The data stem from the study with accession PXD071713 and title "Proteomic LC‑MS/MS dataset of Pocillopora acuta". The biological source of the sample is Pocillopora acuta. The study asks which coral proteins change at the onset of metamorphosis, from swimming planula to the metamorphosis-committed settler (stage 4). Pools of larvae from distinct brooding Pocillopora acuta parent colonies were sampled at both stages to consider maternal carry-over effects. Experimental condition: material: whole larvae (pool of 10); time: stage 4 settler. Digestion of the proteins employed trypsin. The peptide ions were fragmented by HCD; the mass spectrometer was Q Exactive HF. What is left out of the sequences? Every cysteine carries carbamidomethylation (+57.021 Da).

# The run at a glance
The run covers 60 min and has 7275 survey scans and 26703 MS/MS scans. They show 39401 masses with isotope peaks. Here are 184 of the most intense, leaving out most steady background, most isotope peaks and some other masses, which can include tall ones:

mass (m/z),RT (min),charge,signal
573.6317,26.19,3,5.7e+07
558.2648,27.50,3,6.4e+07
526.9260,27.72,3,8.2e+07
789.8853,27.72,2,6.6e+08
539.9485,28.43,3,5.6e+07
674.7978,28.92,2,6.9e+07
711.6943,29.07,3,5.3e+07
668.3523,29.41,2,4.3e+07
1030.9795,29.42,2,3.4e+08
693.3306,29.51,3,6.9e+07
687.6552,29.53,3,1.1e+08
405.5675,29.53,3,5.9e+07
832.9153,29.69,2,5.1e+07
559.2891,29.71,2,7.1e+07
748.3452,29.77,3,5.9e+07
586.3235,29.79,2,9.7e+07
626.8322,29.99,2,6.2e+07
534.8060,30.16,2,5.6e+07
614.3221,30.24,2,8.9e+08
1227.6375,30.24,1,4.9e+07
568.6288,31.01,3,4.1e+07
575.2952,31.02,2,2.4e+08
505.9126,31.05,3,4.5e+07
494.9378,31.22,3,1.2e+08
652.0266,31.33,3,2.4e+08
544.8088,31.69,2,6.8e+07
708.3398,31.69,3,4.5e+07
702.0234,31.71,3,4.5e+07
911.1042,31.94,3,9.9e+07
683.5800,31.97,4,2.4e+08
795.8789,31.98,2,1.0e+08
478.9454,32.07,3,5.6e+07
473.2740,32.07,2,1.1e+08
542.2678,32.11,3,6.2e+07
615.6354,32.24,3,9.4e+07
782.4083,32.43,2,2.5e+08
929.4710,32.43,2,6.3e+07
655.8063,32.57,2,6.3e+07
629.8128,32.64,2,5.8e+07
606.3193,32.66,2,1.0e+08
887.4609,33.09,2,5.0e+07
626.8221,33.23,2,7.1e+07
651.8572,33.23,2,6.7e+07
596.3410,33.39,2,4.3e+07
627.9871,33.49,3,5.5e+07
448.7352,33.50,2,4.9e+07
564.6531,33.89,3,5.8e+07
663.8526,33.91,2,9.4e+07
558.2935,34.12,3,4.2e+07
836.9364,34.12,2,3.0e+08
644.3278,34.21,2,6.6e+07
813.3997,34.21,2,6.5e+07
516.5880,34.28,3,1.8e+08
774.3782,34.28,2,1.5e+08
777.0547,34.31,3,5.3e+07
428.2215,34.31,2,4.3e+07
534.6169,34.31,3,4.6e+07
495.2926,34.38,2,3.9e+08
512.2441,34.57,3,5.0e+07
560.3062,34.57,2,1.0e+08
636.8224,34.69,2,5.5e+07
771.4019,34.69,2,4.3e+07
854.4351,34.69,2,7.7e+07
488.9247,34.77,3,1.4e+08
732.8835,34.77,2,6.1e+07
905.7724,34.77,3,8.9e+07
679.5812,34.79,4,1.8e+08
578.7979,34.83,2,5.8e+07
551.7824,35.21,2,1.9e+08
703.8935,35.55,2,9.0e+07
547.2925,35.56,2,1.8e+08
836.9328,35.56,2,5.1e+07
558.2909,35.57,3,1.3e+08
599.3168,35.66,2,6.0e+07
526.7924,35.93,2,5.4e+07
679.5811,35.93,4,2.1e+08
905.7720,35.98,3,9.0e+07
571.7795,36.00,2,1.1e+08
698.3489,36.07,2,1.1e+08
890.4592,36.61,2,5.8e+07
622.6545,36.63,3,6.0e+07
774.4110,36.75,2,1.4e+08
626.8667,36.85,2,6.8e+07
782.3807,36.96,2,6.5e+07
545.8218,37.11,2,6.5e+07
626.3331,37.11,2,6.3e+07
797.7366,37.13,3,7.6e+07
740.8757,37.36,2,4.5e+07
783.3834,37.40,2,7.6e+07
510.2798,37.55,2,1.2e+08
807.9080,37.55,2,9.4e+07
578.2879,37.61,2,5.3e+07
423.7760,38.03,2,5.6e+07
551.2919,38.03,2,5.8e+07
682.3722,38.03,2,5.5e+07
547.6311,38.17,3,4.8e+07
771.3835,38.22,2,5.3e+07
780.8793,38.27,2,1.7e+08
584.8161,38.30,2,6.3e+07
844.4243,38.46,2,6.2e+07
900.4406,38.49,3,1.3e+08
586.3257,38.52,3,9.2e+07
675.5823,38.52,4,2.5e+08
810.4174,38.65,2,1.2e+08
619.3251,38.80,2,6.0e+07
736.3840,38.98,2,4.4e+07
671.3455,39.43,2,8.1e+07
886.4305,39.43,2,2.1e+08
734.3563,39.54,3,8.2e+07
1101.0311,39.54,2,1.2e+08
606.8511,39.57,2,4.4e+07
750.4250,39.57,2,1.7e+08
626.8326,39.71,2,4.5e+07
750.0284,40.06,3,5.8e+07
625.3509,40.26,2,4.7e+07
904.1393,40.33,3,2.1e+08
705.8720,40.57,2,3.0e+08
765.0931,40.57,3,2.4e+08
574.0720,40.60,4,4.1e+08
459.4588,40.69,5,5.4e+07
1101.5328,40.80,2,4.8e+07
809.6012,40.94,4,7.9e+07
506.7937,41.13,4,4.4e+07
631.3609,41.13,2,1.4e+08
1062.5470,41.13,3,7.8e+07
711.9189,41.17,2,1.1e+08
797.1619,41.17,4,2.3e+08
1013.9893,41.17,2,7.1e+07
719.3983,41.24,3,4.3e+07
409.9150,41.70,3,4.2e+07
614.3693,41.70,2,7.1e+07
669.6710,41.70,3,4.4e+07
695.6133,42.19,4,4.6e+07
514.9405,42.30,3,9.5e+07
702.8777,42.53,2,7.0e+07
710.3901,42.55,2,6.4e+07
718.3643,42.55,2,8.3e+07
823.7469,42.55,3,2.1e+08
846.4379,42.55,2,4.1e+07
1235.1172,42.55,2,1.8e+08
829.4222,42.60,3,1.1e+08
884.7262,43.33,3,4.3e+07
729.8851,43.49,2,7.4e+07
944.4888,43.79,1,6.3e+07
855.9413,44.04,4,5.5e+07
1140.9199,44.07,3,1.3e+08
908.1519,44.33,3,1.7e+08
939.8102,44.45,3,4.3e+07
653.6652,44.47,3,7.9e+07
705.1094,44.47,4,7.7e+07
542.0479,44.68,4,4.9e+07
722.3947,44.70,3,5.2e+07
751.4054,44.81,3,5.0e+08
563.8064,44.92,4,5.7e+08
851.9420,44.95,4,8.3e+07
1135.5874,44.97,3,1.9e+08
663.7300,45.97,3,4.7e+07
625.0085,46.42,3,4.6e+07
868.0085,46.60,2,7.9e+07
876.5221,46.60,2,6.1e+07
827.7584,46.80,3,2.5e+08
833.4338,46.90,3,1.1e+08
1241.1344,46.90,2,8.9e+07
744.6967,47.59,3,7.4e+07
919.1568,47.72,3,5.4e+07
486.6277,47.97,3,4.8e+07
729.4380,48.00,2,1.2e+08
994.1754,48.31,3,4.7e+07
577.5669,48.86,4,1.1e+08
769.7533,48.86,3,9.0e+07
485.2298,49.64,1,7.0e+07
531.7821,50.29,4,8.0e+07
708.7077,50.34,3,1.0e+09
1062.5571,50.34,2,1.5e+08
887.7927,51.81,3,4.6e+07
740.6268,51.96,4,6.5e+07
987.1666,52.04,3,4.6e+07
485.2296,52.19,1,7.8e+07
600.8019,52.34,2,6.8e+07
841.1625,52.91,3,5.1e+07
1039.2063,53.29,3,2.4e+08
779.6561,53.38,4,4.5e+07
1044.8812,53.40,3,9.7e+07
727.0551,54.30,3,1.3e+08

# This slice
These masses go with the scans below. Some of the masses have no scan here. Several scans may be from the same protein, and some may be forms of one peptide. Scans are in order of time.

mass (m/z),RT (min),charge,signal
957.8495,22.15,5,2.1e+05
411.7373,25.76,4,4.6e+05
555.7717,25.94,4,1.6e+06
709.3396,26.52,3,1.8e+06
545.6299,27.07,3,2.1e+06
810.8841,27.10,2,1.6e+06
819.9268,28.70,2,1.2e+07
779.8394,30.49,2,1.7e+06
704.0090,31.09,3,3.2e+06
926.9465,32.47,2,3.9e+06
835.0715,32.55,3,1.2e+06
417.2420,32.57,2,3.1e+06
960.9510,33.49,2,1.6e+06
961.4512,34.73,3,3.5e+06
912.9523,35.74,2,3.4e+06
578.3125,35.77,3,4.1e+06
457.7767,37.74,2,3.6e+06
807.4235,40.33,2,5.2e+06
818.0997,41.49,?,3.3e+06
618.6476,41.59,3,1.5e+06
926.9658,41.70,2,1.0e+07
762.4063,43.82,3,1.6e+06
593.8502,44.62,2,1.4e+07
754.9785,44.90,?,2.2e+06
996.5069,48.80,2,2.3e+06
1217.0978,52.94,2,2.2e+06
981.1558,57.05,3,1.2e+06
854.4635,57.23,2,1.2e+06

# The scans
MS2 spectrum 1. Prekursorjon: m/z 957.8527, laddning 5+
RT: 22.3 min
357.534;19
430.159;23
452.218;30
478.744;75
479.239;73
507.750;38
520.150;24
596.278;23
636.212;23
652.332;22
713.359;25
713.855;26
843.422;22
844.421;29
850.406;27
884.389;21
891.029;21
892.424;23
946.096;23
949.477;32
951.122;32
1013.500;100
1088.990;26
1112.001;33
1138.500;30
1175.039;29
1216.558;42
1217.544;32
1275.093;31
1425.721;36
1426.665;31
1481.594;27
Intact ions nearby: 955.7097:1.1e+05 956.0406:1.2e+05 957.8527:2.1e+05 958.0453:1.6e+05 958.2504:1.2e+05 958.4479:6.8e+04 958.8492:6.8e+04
What it could be: no reliable match

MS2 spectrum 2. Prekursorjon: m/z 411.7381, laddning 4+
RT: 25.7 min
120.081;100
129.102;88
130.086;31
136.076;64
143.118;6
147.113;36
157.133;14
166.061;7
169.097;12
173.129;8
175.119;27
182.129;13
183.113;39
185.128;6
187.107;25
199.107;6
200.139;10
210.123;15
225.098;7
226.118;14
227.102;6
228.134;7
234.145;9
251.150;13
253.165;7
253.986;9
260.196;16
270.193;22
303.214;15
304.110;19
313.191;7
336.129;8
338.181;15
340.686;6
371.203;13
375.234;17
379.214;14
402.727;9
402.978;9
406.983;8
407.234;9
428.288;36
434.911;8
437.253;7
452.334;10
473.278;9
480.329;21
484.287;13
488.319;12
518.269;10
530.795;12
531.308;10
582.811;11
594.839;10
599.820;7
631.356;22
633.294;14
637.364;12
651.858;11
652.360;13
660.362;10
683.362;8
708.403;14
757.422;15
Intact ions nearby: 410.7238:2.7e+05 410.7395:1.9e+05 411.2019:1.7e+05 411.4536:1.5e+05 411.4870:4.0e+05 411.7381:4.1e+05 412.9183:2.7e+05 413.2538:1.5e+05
What it could be:
1) QVINKDVFRDPALK at M+1 - secure
Protein: Large ribosomal subunit protein eL27 (pdam_00009843, A0A3M6TLR4, Pocillopora damicornis)
Fragment assignments:
120.081: F immonium
129.102: y1-H2O+
130.086: y1-NH3+
147.113: y1+
200.139: a2+
210.123: b2-H2O+
228.134: b2+
260.196: y2+
340.686: b6-H2O++
406.983: precursor-H2O++++
407.234: precursor-NH3++++
428.288: y4+
434.911: y11+++
437.253: b4-H2O+
473.278: y8++
518.269: DVFR internal
530.795: y9++
594.839: y10++
599.820: b10-NH3++
651.858: y11++
652.360: y11++ isotope
683.362: b12-H2O++
708.403: y12++

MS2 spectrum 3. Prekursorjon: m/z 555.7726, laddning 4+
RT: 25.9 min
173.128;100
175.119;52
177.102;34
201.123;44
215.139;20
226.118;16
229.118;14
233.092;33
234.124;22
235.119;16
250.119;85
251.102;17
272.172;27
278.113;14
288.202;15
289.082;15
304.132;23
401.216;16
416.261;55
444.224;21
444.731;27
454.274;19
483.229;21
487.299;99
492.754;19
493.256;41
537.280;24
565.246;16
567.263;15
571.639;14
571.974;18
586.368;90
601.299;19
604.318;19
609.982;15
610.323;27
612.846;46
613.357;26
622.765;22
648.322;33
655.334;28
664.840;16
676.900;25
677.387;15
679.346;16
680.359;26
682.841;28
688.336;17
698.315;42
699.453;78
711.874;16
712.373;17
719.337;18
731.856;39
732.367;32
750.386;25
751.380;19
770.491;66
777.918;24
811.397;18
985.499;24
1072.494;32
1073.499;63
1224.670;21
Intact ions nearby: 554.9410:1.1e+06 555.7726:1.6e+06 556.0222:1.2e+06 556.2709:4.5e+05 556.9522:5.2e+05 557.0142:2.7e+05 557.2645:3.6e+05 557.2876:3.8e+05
What it could be:
1) NYDDGTSDKPYGHALVAGIAR - secure
Protein: Large ribosomal subunit protein eL27 (pdam_00009843, A0A3M6TLR4, Pocillopora damicornis)
Fragment assignments:
175.119: y1+
250.119: a2+
278.113: b2+
416.261: y4+
454.274: y9++
487.299: y5+
571.639: y17+++
571.974: y17+++ isotope
586.368: y6+
609.982: y18+++
612.846: y12++
648.322: y19+++
676.900: y13++
699.453: y7+
770.491: y8+
777.918: y15++
1224.670: y12+

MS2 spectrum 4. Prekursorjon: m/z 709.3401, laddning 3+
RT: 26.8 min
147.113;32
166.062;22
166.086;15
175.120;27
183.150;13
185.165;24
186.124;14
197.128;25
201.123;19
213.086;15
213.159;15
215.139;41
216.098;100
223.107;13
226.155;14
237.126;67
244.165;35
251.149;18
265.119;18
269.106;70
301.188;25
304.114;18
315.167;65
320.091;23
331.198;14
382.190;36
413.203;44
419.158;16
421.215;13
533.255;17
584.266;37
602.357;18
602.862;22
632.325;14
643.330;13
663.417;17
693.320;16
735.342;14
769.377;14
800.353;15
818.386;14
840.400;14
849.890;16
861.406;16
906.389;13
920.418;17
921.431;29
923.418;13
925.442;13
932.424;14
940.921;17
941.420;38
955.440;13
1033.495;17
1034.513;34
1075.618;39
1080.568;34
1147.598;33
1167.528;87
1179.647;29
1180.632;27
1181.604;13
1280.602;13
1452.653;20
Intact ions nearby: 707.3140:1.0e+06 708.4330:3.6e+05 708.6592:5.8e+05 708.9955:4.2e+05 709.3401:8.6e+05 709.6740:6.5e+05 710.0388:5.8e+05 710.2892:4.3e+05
What it could be:
1) TNVIVM(+15.99)GDLPDDAHVSDSPK - secure
Protein: 5'-nucleotidase (pdam_00011577, A0A3M6TID4, Pocillopora damicornis)
Fragment assignments:
147.113: y1+
216.098: b2+
226.155: y2-H2O+
244.165: y2+
315.167: b3+
320.091: M(+15.99)GD internal
331.198: y3+
419.158: VM(+15.99)GD internal
533.255: y5+
584.266: y11++
632.325: y6+
769.377: y7+
800.353: y15++
849.890: y16++
955.440: y9+
1167.528: y11+
1280.602: y12+
1452.653: y14+

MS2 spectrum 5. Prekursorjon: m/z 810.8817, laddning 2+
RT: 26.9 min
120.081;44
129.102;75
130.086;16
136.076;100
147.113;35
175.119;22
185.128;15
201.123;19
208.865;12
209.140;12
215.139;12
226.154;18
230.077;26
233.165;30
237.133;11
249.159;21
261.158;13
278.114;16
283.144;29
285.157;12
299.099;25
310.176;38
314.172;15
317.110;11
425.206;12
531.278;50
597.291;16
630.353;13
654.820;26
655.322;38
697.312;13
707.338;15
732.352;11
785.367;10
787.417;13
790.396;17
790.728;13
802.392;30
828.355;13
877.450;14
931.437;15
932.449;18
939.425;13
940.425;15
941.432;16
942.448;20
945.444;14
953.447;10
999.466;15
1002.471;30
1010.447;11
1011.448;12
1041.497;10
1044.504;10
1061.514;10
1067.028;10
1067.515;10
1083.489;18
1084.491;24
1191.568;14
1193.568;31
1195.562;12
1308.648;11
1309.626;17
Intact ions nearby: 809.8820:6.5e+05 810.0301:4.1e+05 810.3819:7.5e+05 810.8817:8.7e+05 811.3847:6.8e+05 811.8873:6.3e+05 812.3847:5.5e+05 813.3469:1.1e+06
What it could be:
1) NDSINAEGLGELNM(+15.99)K - probable
Protein: phosphoenolpyruvate carboxykinase (GTP) (pdam_00016705, A0A3M6TM79, Pocillopora damicornis)
Fragment assignments:
129.102: y1-H2O+
130.086: y1-NH3+
147.113: y1+
230.077: b2+
299.099: b3-H2O+
317.110: b3+
707.338: y6+
877.450: y8+
1191.568: y11+
1195.562: b12-H2O+

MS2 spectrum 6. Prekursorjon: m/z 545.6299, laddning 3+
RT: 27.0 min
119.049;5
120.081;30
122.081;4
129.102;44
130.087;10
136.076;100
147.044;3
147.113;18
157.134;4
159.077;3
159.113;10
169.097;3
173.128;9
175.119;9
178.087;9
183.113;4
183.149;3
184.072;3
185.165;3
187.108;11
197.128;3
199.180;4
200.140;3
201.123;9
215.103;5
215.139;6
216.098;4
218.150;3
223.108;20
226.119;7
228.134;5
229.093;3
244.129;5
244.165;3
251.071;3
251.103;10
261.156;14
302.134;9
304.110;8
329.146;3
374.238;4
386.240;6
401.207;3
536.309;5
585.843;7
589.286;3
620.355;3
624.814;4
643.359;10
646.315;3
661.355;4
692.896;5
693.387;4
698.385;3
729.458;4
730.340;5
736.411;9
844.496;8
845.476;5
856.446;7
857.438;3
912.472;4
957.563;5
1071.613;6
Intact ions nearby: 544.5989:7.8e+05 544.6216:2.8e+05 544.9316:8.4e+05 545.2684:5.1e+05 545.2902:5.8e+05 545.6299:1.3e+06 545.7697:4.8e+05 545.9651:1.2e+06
What it could be:
1) YSVDVNLDKQVINK - secure
Protein: Large ribosomal subunit protein eL27 (pdam_00009843, A0A3M6TLR4, Pocillopora damicornis)
Fragment assignments:
129.102: y1-H2O+
130.087: y1-NH3+
136.076: Y immonium
147.113: y1+
159.113: SV-CO internal
169.097: SV-H2O internal
187.108: SV internal
200.140: NL-CO internal
215.103: VD internal
223.108: a2+
228.134: NL internal
244.129: y2-NH3+
251.103: b2+
261.156: y2+
302.134: SVD internal
329.146: DVN internal
374.238: y3+
536.309: y9++
585.843: y10++
643.359: y11++
692.896: y12++
729.458: y6+
736.411: y13++
844.496: y7+
957.563: y8+
1071.613: y9+

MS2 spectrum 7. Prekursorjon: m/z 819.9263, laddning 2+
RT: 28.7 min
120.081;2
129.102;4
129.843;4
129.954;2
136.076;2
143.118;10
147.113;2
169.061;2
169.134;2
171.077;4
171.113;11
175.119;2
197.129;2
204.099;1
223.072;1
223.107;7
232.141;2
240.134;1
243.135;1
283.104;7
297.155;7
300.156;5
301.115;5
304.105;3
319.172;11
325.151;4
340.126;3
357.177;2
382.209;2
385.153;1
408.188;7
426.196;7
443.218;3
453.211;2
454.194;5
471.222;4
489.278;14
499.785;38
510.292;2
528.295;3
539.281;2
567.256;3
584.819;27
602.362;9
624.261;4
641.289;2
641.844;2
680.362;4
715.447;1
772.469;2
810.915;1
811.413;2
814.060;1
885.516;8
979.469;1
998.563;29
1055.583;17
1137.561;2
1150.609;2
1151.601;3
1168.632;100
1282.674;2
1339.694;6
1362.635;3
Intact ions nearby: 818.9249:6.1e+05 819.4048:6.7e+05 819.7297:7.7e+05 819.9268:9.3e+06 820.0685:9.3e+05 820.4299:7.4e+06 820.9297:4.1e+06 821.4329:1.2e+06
What it could be:
1) GLEGNP(+15.99)GP(+15.99)P(+15.99)GIIGISGR - probable
Protein: Fibrillar collagen NC1 domain-containing protein (pdam_00004902, A0A3M6TM24, Pocillopora damicornis)
Fragment assignments:
143.118: a2+
171.077: P(+15.99)G internal
171.113: b2+
175.119: y1+
232.141: y2+
243.135: LE internal
283.104: EGN-H2O internal
300.156: b3+
301.115: EGN internal
319.172: y3+
357.177: b4+
453.211: b5-H2O+
454.194: b5-NH3+
471.222: b5+
489.278: y5+
499.785: y10++
510.292: P(+15.99)P(+15.99)GII internal
528.295: y11++
584.819: y12++
602.362: y6+
624.261: b7-NH3+
641.289: b7+
641.844: y13++
715.447: y7+
772.469: y8+
810.915: precursor-H2O++
811.413: precursor-NH3++
885.516: y9+
998.563: y10+
1055.583: y11+
1151.601: y12-NH3+
1168.632: y12+
1282.674: y13+
1339.694: y14+

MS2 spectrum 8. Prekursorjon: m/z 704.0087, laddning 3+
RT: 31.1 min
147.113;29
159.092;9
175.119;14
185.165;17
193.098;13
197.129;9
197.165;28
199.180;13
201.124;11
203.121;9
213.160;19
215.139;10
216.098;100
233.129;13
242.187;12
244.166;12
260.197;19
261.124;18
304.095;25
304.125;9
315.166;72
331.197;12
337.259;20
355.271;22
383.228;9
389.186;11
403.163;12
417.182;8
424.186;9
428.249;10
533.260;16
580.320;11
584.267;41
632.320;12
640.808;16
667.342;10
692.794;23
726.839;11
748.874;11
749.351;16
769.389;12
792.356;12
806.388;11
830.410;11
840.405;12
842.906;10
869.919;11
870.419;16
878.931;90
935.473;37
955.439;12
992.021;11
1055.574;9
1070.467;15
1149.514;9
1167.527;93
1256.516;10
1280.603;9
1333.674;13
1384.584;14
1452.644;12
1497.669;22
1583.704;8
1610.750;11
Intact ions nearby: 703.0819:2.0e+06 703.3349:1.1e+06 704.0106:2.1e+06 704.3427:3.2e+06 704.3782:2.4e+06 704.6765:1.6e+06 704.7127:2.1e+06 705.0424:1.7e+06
Compared with scan 4, this peptide measures about 15.99 Da lighter. The peaks in common include that scan's y5+, y6+, y7+, y9+, y11+, y11++, y12+ and y14+. Shifted by that mass, divided by the ion's charge: scan 4's y15++ to 792.356.
What it could be:
1) TNVIVMGDLPDDAHVSDSPK - secure
Protein: 5'-nucleotidase (pdam_00011577, A0A3M6TID4, Pocillopora damicornis)
Fragment assignments:
147.113: y1+
185.165: VI-CO internal
213.160: VI internal
216.098: b2+
244.166: y2+
304.095: MGD internal
315.166: b3+
331.197: y3+
403.163: VMGD internal
417.182: MGDL internal
428.249: b4+
533.260: y5+
584.267: y11++
632.320: y6+
640.808: y12++
726.839: y14++
769.389: y7+
792.356: y15++
830.410: b8+
955.439: y9+
1070.467: y10+
1149.514: y11-H2O+
1167.527: y11+
1280.603: y12+
1452.644: y14+
1583.704: y15+

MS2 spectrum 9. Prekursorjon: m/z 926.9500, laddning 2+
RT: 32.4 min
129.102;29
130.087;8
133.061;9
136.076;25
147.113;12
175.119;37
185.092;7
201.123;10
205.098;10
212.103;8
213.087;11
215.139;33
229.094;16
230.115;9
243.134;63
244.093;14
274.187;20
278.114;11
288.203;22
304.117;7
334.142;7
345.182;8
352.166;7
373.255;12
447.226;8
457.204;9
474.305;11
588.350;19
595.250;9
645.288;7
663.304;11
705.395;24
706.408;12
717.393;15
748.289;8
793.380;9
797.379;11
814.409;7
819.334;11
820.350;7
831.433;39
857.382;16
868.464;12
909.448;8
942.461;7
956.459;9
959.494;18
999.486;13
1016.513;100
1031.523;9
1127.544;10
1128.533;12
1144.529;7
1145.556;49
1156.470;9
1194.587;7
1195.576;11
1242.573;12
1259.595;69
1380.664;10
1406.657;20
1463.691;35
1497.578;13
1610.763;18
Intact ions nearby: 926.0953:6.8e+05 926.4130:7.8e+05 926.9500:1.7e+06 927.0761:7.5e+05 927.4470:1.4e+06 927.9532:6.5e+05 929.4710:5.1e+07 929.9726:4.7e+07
What it could be:
1) IEFGFNEGQNENTVVR - probable
Protein: VWFA domain-containing protein (pdam_00004422, A0A3M6USS9, Pocillopora damicornis)
Fragment assignments:
175.119: y1+
201.123: TV internal
205.098: FG internal
215.139: a2+
243.134: b2+
244.093: NE internal
274.187: y2+
334.142: EFG internal
352.166: FGF internal
373.255: y3+
447.226: b4+
474.305: y4+
588.350: y5+
717.393: y6+
797.379: y14-NH3++
814.409: y7-NH3+
820.350: b7-NH3+
831.433: y7+
942.461: y8-NH3+
959.494: y8+
999.486: y9-NH3+
1016.513: y9+
1127.544: y10-H2O+
1128.533: y10-NH3+
1145.556: y10+
1242.573: y11-NH3+
1259.595: y11+
1406.657: y12+
1463.691: y13+
1610.763: y14+

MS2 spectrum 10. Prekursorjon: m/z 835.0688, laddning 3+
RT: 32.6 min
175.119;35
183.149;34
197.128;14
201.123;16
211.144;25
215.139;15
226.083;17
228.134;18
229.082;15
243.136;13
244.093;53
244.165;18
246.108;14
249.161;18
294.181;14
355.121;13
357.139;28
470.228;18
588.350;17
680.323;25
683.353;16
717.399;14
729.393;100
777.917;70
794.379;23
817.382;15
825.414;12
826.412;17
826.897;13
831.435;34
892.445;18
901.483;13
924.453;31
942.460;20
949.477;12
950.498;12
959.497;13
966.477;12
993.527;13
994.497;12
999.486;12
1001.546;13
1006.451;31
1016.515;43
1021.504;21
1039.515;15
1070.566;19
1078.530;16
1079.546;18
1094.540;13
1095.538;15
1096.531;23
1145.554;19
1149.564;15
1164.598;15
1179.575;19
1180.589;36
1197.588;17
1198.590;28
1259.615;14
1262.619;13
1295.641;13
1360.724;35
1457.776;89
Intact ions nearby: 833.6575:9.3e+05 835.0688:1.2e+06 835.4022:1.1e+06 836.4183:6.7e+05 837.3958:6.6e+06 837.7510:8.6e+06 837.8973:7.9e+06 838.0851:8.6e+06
What it could be:
1) FGETSKIEFGFNEGQNENTVVR at M+1 - secure
Protein: VWFA domain-containing protein (pdam_00004422, A0A3M6USS9, Pocillopora damicornis)
Fragment assignments:
175.119: y1+
588.350: y5+
717.399: y6+
831.435: y7+
892.445: b8+
942.460: y8-NH3+
959.497: y8+
999.486: y9-NH3+
1006.451: b18-NH3++
1016.515: y9+
1021.504: b9-H2O+
1039.515: b9+
1078.530: b10-H2O+
1096.531: b10+
1145.554: y10+
1149.564: y20++
1259.615: y11+

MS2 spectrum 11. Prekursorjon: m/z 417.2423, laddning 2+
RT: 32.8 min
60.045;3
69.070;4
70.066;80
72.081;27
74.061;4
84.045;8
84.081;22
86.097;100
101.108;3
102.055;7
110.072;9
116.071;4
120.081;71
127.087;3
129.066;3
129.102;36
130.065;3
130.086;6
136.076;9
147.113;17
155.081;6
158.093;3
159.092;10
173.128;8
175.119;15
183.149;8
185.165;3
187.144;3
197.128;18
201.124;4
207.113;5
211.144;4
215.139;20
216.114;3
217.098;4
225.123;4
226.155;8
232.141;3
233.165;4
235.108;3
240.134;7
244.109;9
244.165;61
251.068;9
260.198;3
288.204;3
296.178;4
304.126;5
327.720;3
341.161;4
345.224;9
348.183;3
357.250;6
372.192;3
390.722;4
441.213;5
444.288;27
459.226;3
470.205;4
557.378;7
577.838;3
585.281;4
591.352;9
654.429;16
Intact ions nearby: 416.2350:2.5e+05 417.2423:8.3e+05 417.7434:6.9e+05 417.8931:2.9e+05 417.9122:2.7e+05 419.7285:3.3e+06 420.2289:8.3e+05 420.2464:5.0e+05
What it could be:
1) ELFSIPK - probable
Protein: phosphoenolpyruvate carboxykinase (GTP) (pdam_00016705, A0A3M6TM79, Pocillopora damicornis)
Fragment assignments:
60.045: S immonium
70.066: P immonium
84.045: E-H2O immonium
84.081: K-NH3 immonium
86.097: L/I immonium
101.108: K immonium
102.055: a1+
120.081: F immonium
129.102: y1-H2O+
130.086: y1-NH3+
147.113: y1+
173.128: SI-CO internal
183.149: IP-CO internal
201.124: SI internal
207.113: FS-CO internal
211.144: IP internal
215.139: a2+
217.098: FS-H2O internal
225.123: b2-H2O+
226.155: y2-H2O+
235.108: FS internal
244.165: y2+
296.178: y5++
357.250: y3+
372.192: b3-H2O+
459.226: b4-H2O+
591.352: y5+

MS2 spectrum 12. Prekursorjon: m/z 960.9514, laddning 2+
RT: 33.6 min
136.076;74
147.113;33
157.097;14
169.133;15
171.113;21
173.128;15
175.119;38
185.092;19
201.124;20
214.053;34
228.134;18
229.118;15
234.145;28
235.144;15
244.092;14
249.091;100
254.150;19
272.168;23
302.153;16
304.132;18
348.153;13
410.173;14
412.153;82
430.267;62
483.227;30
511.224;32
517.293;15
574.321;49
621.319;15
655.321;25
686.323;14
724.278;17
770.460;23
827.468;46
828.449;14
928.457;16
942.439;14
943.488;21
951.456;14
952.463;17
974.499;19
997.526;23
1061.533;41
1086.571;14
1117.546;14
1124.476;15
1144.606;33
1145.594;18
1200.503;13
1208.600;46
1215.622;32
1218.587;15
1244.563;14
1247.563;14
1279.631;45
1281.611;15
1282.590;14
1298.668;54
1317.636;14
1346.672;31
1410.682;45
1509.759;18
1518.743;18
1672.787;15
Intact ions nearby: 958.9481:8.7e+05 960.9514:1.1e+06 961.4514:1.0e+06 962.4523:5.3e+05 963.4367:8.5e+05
What it could be:
1) TM(+15.99)YVMAFSM(+15.99)GPVGSPVSK - secure
Protein: phosphoenolpyruvate carboxykinase (GTP) (pdam_00016705, A0A3M6TM79, Pocillopora damicornis)
Fragment assignments:
136.076: Y immonium
147.113: y1+
157.097: VG internal
185.092: b2-CH4SO+
234.145: y2+
249.091: b2+
254.150: GPV internal
302.153: VMA internal
348.153: b3-CH4SO+
410.173: M(+15.99)YV internal
412.153: b3+
430.267: y4+
483.227: a4+
511.224: b4+
517.293: y5+
574.321: y6+
827.468: y9+
974.499: y10+
997.526: y11-CH4SO+
1061.533: y11+
1144.606: y12-CH4SO+
1208.600: y12+
1279.631: y13+
1346.672: y14-CH4SO+
1410.682: y14+
1509.759: y15+
1672.787: y16+

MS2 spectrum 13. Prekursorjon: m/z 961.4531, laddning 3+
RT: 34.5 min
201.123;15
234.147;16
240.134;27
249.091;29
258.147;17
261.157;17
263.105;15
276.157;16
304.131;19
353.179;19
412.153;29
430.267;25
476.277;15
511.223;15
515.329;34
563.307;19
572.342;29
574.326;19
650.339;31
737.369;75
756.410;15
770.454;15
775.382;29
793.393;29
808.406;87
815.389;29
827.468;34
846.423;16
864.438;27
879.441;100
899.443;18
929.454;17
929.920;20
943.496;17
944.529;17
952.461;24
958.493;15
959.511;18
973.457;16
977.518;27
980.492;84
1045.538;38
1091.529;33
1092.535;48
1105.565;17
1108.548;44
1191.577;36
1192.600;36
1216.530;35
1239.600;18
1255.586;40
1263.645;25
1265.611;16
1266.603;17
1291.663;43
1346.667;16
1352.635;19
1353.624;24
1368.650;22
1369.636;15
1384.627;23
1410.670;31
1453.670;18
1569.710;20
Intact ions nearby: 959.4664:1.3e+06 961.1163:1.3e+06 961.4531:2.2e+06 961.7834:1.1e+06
Compared with scan 12, the neutral mass is about 961.45 Da heavier. Shared peaks include that scan's y2+, y4+, y6+, y9+ and y14+.
What it could be:
1) FPGCMRGRTM(+15.99)YVM(+15.99)AFSMGPVGSPVSK - uncertain
2) FPGCM(+15.99)RGRTMYVM(+15.99)AFSMGPVGSPVSK - outside chance
3) FPGCM(+15.99)RGRTM(+15.99)YVMAFSMGPVGSPVSK - outside chance
The site of the modification is ambiguous.
Protein: a variant or close relative of phosphoenolpyruvate carboxykinase (GTP) (pdam_00016705, A0A3M6TM79, Pocillopora damicornis)
Fragment assignments (best match):
234.147: y2+
430.267: y4+
574.326: y6+
770.454: y8+
827.468: y9+
958.493: y10+
1045.538: y11+
1192.600: y12+
1263.645: y13+
1410.670: y14+

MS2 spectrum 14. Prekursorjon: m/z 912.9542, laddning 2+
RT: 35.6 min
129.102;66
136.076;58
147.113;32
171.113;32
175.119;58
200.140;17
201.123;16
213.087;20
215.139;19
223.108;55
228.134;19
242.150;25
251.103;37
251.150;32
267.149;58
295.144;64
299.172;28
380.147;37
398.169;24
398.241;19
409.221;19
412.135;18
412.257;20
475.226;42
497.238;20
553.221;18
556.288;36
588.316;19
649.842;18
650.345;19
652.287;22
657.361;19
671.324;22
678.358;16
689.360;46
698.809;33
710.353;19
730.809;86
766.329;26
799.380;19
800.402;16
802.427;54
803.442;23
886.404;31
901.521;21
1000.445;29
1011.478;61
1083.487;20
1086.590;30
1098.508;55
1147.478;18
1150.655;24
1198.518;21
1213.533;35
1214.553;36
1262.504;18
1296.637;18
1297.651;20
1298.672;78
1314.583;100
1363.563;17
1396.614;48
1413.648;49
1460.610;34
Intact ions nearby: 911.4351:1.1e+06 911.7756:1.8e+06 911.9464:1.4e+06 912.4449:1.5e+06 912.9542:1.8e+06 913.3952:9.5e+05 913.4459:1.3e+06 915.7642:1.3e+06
What it could be:
1) IGIQVTDSPYVVCSMR - secure
Protein: phosphoenolpyruvate carboxykinase (GTP) (pdam_00016705, A0A3M6TM79, Pocillopora damicornis)
Fragment assignments:
136.076: Y immonium
171.113: b2+
175.119: y1+
299.172: GIQ internal
398.241: GIQV internal
412.257: b4+
497.238: y8-H2O++
553.221: y4+
652.287: y5+
698.809: y12-NH3++
1011.478: y8+
1098.508: y9+
1213.533: y10+
1314.583: y11+
1396.614: y12-NH3+
1413.648: y12+

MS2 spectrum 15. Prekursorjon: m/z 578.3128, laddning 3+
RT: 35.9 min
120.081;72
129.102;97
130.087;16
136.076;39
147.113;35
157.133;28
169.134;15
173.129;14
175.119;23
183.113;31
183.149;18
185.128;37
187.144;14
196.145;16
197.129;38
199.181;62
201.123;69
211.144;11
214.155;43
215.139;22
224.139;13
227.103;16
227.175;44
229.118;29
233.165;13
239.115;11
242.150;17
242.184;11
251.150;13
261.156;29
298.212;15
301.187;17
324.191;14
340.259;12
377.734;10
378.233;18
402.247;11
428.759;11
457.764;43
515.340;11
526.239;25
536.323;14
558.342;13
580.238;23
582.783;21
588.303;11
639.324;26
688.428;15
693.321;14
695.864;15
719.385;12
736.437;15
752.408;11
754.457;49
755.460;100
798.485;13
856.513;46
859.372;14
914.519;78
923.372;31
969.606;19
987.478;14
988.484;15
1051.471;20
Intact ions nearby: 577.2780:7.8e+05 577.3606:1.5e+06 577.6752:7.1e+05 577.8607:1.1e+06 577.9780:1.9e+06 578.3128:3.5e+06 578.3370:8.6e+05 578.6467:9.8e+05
What it could be:
1) EVLILLKDDLGM(+15.99)DNK at M+1 - uncertain
2) EVLLLLKDDLGM(+15.99)DNK at M+1 - uncertain
These differ only by I and L, which have the same mass.
Protein: EF-hand domain-containing protein (pdam_00015372, A0A3M6U3K0, Pocillopora damicornis)
Fragment assignments (best match):
129.102: y1-H2O+
130.087: y1-NH3+
147.113: y1+
201.123: a2+
229.118: b2+
261.156: y2+
324.191: b3-H2O+
340.259: LIL internal
526.239: y9++
580.238: y5+
582.783: y10++
639.324: y11++
693.321: y6+
695.864: y12++
752.408: y13++
923.372: y8+
987.478: y9-CH4SO+
988.484: y9-CH4SO+ isotope
1051.471: y9+

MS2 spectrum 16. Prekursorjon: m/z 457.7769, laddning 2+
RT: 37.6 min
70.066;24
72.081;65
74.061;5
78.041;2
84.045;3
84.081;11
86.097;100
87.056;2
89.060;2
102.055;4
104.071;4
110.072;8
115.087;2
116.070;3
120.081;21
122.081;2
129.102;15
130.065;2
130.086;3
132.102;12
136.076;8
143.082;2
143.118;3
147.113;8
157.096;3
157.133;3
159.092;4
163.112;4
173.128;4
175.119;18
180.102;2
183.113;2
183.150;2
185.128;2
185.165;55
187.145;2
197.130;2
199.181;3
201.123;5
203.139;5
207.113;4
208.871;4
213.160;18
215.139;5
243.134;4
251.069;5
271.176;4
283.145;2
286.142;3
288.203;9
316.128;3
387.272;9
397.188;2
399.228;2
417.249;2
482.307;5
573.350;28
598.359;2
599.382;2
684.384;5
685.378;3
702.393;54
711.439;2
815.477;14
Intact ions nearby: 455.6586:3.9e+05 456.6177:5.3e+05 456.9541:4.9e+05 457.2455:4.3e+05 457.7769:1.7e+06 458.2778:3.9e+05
What it could be:
1) VLEWVLR - secure
Protein: phosphoenolpyruvate carboxykinase (GTP) (pdam_00016705, A0A3M6TM79, Pocillopora damicornis)
Fragment assignments:
72.081: V immonium
84.045: E-H2O immonium
86.097: L/I immonium
102.055: E immonium
159.092: W immonium
175.119: y1+
185.165: a2+
213.160: b2+
215.139: LE-CO internal
243.134: LE internal
271.176: y2-NH3+
288.203: y2+
316.128: EW internal
387.272: y3+
573.350: y4+
684.384: y5-H2O+
702.393: y5+
815.477: y6+

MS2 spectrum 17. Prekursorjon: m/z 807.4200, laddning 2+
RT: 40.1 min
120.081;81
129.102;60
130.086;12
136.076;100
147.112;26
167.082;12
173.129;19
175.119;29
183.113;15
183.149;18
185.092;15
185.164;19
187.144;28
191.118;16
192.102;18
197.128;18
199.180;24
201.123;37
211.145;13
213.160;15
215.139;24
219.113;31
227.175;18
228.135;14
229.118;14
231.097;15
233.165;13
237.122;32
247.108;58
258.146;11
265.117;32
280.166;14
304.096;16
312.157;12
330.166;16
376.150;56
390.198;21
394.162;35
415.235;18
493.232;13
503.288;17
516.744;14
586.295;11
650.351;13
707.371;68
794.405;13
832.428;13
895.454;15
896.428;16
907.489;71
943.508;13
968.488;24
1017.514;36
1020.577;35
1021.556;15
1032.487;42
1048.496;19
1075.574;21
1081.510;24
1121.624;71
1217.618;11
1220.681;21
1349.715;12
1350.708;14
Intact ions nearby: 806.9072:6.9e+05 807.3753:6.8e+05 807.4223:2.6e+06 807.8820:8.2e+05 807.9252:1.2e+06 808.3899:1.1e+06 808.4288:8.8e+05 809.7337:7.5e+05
What it could be:
1) YTEVTLTVGFLNEK - probable
Protein: 5'-nucleotidase (pdam_00011577, A0A3M6TID4, Pocillopora damicornis)
Fragment assignments:
120.081: F immonium
129.102: y1-H2O+
130.086: y1-NH3+
136.076: Y immonium
147.112: y1+
173.129: VT-CO internal
183.113: VT-H2O internal
187.144: TL-CO internal
197.128: TL-H2O internal
201.123: VT internal
215.139: TL internal
228.135: LN internal
229.118: EV internal
231.097: TE internal
237.122: a2+
247.108: b2-H2O+
258.146: y2-H2O+
265.117: b2+
312.157: TEV-H2O internal
330.166: TEV internal
376.150: b3-H2O+
390.198: y3+
394.162: b3+
493.232: b4+
503.288: y4+
650.351: y5+
707.371: b6+
907.489: b8+
1020.577: y9+
1121.624: y10+
1220.681: y11+
1349.715: y12+
1350.708: y12+ isotope

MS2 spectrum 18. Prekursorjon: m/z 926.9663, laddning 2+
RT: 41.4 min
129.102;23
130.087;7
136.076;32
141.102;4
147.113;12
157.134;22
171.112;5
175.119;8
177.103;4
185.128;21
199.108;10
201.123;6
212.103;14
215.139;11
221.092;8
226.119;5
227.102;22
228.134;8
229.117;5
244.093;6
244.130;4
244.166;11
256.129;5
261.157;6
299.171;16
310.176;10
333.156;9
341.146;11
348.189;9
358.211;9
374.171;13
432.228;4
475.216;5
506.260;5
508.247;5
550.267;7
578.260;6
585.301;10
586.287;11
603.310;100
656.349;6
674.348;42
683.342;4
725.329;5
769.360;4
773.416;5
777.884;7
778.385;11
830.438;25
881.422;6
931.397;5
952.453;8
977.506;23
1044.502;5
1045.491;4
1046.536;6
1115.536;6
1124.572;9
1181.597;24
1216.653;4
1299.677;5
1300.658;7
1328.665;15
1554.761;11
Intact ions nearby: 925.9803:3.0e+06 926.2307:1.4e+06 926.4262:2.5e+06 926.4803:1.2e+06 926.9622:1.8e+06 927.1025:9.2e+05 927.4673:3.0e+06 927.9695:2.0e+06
What it could be:
1) AINPEFGFFGVAPGTSNK - secure
Protein: phosphoenolpyruvate carboxykinase (GTP) (pdam_00016705, A0A3M6TM79, Pocillopora damicornis)
Fragment assignments:
129.102: y1-H2O+
130.087: y1-NH3+
147.113: y1+
157.134: a2+
171.112: VA internal
185.128: b2+
199.108: PE-CO internal
212.103: NP internal
226.119: APG internal
227.102: PE internal
228.134: IN internal
244.130: y2-NH3+
256.129: PGT internal
261.157: y2+
299.171: b3+
341.146: NPE internal
348.189: y3+
374.171: PEF internal
506.260: y5+
578.260: PEFGF internal
585.301: y6-H2O+
586.287: y6-NH3+
603.310: y6+
674.348: y7+
725.329: PEFGFF internal
773.416: y8+
777.884: y15++
778.385: y15++ isotope
830.438: y9+
977.506: y10+
1124.572: y11+
1181.597: y12+
1328.665: y13+
1554.761: y15+

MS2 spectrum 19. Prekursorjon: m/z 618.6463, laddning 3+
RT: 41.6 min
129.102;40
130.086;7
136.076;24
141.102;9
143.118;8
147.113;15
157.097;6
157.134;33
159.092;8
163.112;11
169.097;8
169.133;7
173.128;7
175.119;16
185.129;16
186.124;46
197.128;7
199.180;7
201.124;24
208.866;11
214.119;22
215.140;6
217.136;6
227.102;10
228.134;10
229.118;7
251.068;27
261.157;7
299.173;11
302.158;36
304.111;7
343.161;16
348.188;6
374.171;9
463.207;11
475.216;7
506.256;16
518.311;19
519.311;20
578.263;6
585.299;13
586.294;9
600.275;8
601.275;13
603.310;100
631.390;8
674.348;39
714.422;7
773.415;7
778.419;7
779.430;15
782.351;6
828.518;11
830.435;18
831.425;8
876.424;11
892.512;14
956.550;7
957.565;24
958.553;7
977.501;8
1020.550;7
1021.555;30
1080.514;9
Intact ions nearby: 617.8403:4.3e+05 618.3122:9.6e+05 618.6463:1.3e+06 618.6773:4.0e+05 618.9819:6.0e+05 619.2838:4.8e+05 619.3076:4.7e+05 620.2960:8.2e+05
What it could be:
1) AINPEFGFFGVAPGTSNK at M+1 - secure
Protein: phosphoenolpyruvate carboxykinase (GTP) (pdam_00016705, A0A3M6TM79, Pocillopora damicornis)
Fragment assignments:
129.102: y1-H2O+
130.086: y1-NH3+
147.113: y1+
157.134: a2+
185.129: b2+
228.134: GVA internal
261.157: y2+
299.173: b3+
302.158: y6++
343.161: PGTS internal
348.188: y3+
374.171: PEF internal
506.256: y5+
578.263: PEFGF internal
585.299: y6-H2O+
603.310: y6+
674.348: y7+
773.415: y8+
830.435: y9+
876.424: b8+
977.501: y10+
1080.514: b10+

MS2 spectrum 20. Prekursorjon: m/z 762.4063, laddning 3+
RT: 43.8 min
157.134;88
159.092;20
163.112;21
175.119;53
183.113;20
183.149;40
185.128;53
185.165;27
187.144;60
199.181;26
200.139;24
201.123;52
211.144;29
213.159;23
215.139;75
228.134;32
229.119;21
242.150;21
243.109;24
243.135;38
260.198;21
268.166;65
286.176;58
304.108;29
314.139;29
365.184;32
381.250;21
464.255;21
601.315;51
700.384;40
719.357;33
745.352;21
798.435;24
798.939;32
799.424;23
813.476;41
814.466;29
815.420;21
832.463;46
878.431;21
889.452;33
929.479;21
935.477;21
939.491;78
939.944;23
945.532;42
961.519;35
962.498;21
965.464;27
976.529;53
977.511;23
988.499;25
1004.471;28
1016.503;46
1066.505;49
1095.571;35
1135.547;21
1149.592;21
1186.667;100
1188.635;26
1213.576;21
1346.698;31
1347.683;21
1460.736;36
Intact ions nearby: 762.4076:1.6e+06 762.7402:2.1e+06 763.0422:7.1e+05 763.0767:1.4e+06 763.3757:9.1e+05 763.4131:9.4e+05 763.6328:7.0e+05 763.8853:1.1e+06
What it could be:
1) AITIANQLNCPLYIVHVMSK - secure
Protein: dihydropyrimidinase (pdam_00006951, A0A3M6U9J9, Pocillopora damicornis)
Fragment assignments:
157.134: a2+
185.128: b2+
268.166: b3-H2O+
286.176: b3+
365.184: y3+
381.250: b4-H2O+
464.255: y4+
601.315: y5+
700.384: y6+
813.476: y7+
935.477: y16-NH3++
976.529: y8+
1186.667: y10+
1346.698: y11+
1460.736: y12+

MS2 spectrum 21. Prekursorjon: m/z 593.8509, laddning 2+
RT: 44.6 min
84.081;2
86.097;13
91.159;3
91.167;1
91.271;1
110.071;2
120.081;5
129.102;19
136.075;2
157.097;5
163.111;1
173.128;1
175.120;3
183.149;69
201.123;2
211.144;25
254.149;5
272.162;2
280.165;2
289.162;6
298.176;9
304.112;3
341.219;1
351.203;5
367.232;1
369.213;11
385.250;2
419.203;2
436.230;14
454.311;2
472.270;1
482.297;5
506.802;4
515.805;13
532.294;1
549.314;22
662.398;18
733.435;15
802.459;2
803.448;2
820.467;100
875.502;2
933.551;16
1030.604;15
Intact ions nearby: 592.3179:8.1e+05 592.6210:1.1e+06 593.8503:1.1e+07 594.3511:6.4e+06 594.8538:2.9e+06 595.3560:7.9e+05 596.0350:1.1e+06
What it could be:
1) GVPISAILFGGR - secure
Protein: phosphoenolpyruvate carboxykinase (GTP) (pdam_00016705, A0A3M6TM79, Pocillopora damicornis)
Fragment assignments:
86.097: L/I immonium
120.081: F immonium
129.102: a2+
157.097: b2+
173.128: IS-CO internal
175.120: y1+
183.149: PI-CO internal
201.123: IS internal
211.144: PI internal
254.149: b3+
272.162: ISA internal
280.165: PIS-H2O internal
289.162: y3+
298.176: PIS internal
367.232: b4+
369.213: PISA internal
419.203: y4-NH3+
436.230: y4+
482.297: PISAI internal
506.802: y10-H2O++
515.805: y10++
549.314: y5+
662.398: y6+
733.435: y7+
802.459: y8-H2O+
803.448: y8-NH3+
820.467: y8+
933.551: y9+
1030.604: y10+

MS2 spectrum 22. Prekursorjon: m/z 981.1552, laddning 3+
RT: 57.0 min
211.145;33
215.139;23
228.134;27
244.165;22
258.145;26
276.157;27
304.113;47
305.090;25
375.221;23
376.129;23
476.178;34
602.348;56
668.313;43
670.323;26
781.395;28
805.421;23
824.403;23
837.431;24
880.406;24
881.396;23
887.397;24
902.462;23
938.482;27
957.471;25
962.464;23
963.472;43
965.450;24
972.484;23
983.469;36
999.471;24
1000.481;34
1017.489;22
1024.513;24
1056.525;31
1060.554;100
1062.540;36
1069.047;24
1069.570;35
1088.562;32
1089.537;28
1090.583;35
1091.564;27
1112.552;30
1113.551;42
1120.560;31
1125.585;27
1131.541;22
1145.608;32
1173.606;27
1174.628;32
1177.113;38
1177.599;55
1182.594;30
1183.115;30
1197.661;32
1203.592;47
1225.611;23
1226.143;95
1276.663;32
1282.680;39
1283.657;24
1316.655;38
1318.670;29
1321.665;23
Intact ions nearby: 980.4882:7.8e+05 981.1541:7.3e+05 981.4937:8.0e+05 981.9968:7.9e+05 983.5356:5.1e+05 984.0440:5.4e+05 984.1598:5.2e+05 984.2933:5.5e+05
What it could be:
1) VDNM(+15.99)IIQSISLLDQLDKDINTFSM(+15.99)R - uncertain
Protein: Nucleolar protein 56 (pdam_00003520, A0A3M6VAQ6, Pocillopora damicornis), if the peptide is right
Fragment assignments:
476.178: b4+
999.471: y8+
1056.525: y18++
1088.562: y19-CH4SO++
1120.560: y19++
1177.113: y20++

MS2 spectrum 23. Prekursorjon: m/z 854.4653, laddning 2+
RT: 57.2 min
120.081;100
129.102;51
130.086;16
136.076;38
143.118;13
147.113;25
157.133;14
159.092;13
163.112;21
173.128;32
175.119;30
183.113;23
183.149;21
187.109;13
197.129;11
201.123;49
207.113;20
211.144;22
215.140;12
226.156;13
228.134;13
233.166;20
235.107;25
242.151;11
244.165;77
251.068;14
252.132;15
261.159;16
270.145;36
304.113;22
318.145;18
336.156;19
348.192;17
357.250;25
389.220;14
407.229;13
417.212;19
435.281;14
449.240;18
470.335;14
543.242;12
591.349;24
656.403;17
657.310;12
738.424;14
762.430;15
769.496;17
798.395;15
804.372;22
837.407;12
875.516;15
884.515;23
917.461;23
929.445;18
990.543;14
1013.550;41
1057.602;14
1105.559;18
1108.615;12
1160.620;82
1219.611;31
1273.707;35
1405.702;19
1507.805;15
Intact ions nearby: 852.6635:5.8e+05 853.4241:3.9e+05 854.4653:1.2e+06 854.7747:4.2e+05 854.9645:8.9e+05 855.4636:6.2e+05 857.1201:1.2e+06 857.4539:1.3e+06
What it could be:
1) VTSFLFEDLGELLPK - secure
Protein: G-protein coupled receptors family 2 profile 2 domain-containing protein (pdam_00004907, A0A3M6TLY8, Pocillopora damicornis)
Fragment assignments:
120.081: F immonium
129.102: y1-H2O+
130.086: y1-NH3+
147.113: y1+
173.128: a2+
183.113: b2-H2O+
183.149: LP-CO internal
201.123: b2+
207.113: SF-CO internal
211.144: LP internal
226.156: y2-H2O+
233.166: FL-CO internal
235.107: SF internal
244.165: y2+
261.159: FL internal
270.145: b3-H2O+
318.145: TSF-H2O internal
336.156: TSF internal
348.192: SFL internal
357.250: y3+
417.212: b4-H2O+
449.240: TSFL internal
470.335: y4+
656.403: y6+
884.515: y8+
1013.550: y9+
1160.620: y10+
1273.707: y11+
1507.805: y13+

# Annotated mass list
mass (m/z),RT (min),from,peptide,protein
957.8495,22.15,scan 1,no label,-
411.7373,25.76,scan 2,QVINKDVFRDPALK at M+1,Large ribosomal subunit protein eL27 (A0A3M6TLR4)
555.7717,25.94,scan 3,NYDDGTSDKPYGHALVAGIAR,Large ribosomal subunit protein eL27 (A0A3M6TLR4)
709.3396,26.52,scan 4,TNVIVM(+15.99)GDLPDDAHVSDSPK,5'-nucleotidase (A0A3M6TID4)
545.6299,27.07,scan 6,YSVDVNLDKQVINK,Large ribosomal subunit protein eL27 (A0A3M6TLR4)
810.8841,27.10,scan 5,NDSINAEGLGELNM(+15.99)K,phosphoenolpyruvate carboxykinase (GTP) (A0A3M6TM79)
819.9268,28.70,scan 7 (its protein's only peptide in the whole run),GLEGNP(+15.99)GP(+15.99)P(+15.99)GIIGISGR,Fibrillar collagen NC1 domain-containing protein (A0A3M6TM24) (rests on one peptide)
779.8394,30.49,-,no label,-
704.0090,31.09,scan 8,TNVIVMGDLPDDAHVSDSPK,5'-nucleotidase (A0A3M6TID4)
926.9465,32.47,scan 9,IEFGFNEGQNENTVVR,VWFA domain-containing protein (A0A3M6USS9)
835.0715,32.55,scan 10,FGETSKIEFGFNEGQNENTVVR at M+1,VWFA domain-containing protein (A0A3M6USS9)
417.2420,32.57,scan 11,ELFSIPK,phosphoenolpyruvate carboxykinase (GTP) (A0A3M6TM79)
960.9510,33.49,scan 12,TM(+15.99)YVMAFSM(+15.99)GPVGSPVSK,phosphoenolpyruvate carboxykinase (GTP) (A0A3M6TM79)
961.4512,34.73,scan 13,FPGCMRGRTM(+15.99)YVM(+15.99)AFSMGPVGSPVSK (site uncertain),a variant or close relative of phosphoenolpyruvate carboxykinase (GTP) (A0A3M6TM79)
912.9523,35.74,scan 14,IGIQVTDSPYVVCSMR,phosphoenolpyruvate carboxykinase (GTP) (A0A3M6TM79)
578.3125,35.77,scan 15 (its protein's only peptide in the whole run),EVLILLKDDLGM(+15.99)DNK at M+1 (I or L uncertain),EF-hand domain-containing protein (A0A3M6U3K0) (rests on one peptide)
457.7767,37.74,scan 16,VLEWVLR,phosphoenolpyruvate carboxykinase (GTP) (A0A3M6TM79)
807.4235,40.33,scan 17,YTEVTLTVGFLNEK,5'-nucleotidase (A0A3M6TID4)
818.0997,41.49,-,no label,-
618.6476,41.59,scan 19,AINPEFGFFGVAPGTSNK at M+1,phosphoenolpyruvate carboxykinase (GTP) (A0A3M6TM79)
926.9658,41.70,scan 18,AINPEFGFFGVAPGTSNK,phosphoenolpyruvate carboxykinase (GTP) (A0A3M6TM79)
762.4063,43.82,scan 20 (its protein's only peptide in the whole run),AITIANQLNCPLYIVHVMSK,dihydropyrimidinase (A0A3M6U9J9) (rests on one peptide)
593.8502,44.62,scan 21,GVPISAILFGGR,phosphoenolpyruvate carboxykinase (GTP) (A0A3M6TM79)
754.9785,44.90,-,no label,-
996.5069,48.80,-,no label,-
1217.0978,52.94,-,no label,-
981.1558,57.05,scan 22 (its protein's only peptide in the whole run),VDNM(+15.99)IIQSISLLDQLDKDINTFSM(+15.99)R (uncertain),"Nucleolar protein 56 (A0A3M6VAQ6), if the peptide is right (rests on one peptide)"
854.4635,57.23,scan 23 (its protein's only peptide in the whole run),VTSFLFEDLGELLPK,G-protein coupled receptors family 2 profile 2 domain-containing protein (A0A3M6TLY8) (rests on one peptide)

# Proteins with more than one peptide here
- Scans 2, 3 and 6: 3 peptides of Large ribosomal subunit protein eL27 (pdam_00009843, A0A3M6TLR4, Pocillopora damicornis). These scans cover residues 28-48 and 85-107 of its 787 residues.
- Scans 4, 8 and 17: 2 peptides of 5'-nucleotidase (pdam_00011577, A0A3M6TID4, Pocillopora damicornis). These scans cover residues 248-281 of its 1097 residues.
- Scans 5, 11, 12, 13, 14, 16, 18, 19 and 21: 8 peptides of phosphoenolpyruvate carboxykinase (GTP) (pdam_00016705, A0A3M6TM79, Pocillopora damicornis) or of its close relatives.
- Scans 9 and 10: 2 peptides of VWFA domain-containing protein (pdam_00004422, A0A3M6USS9, Pocillopora damicornis). These scans cover residues 75-96 of its 239 residues.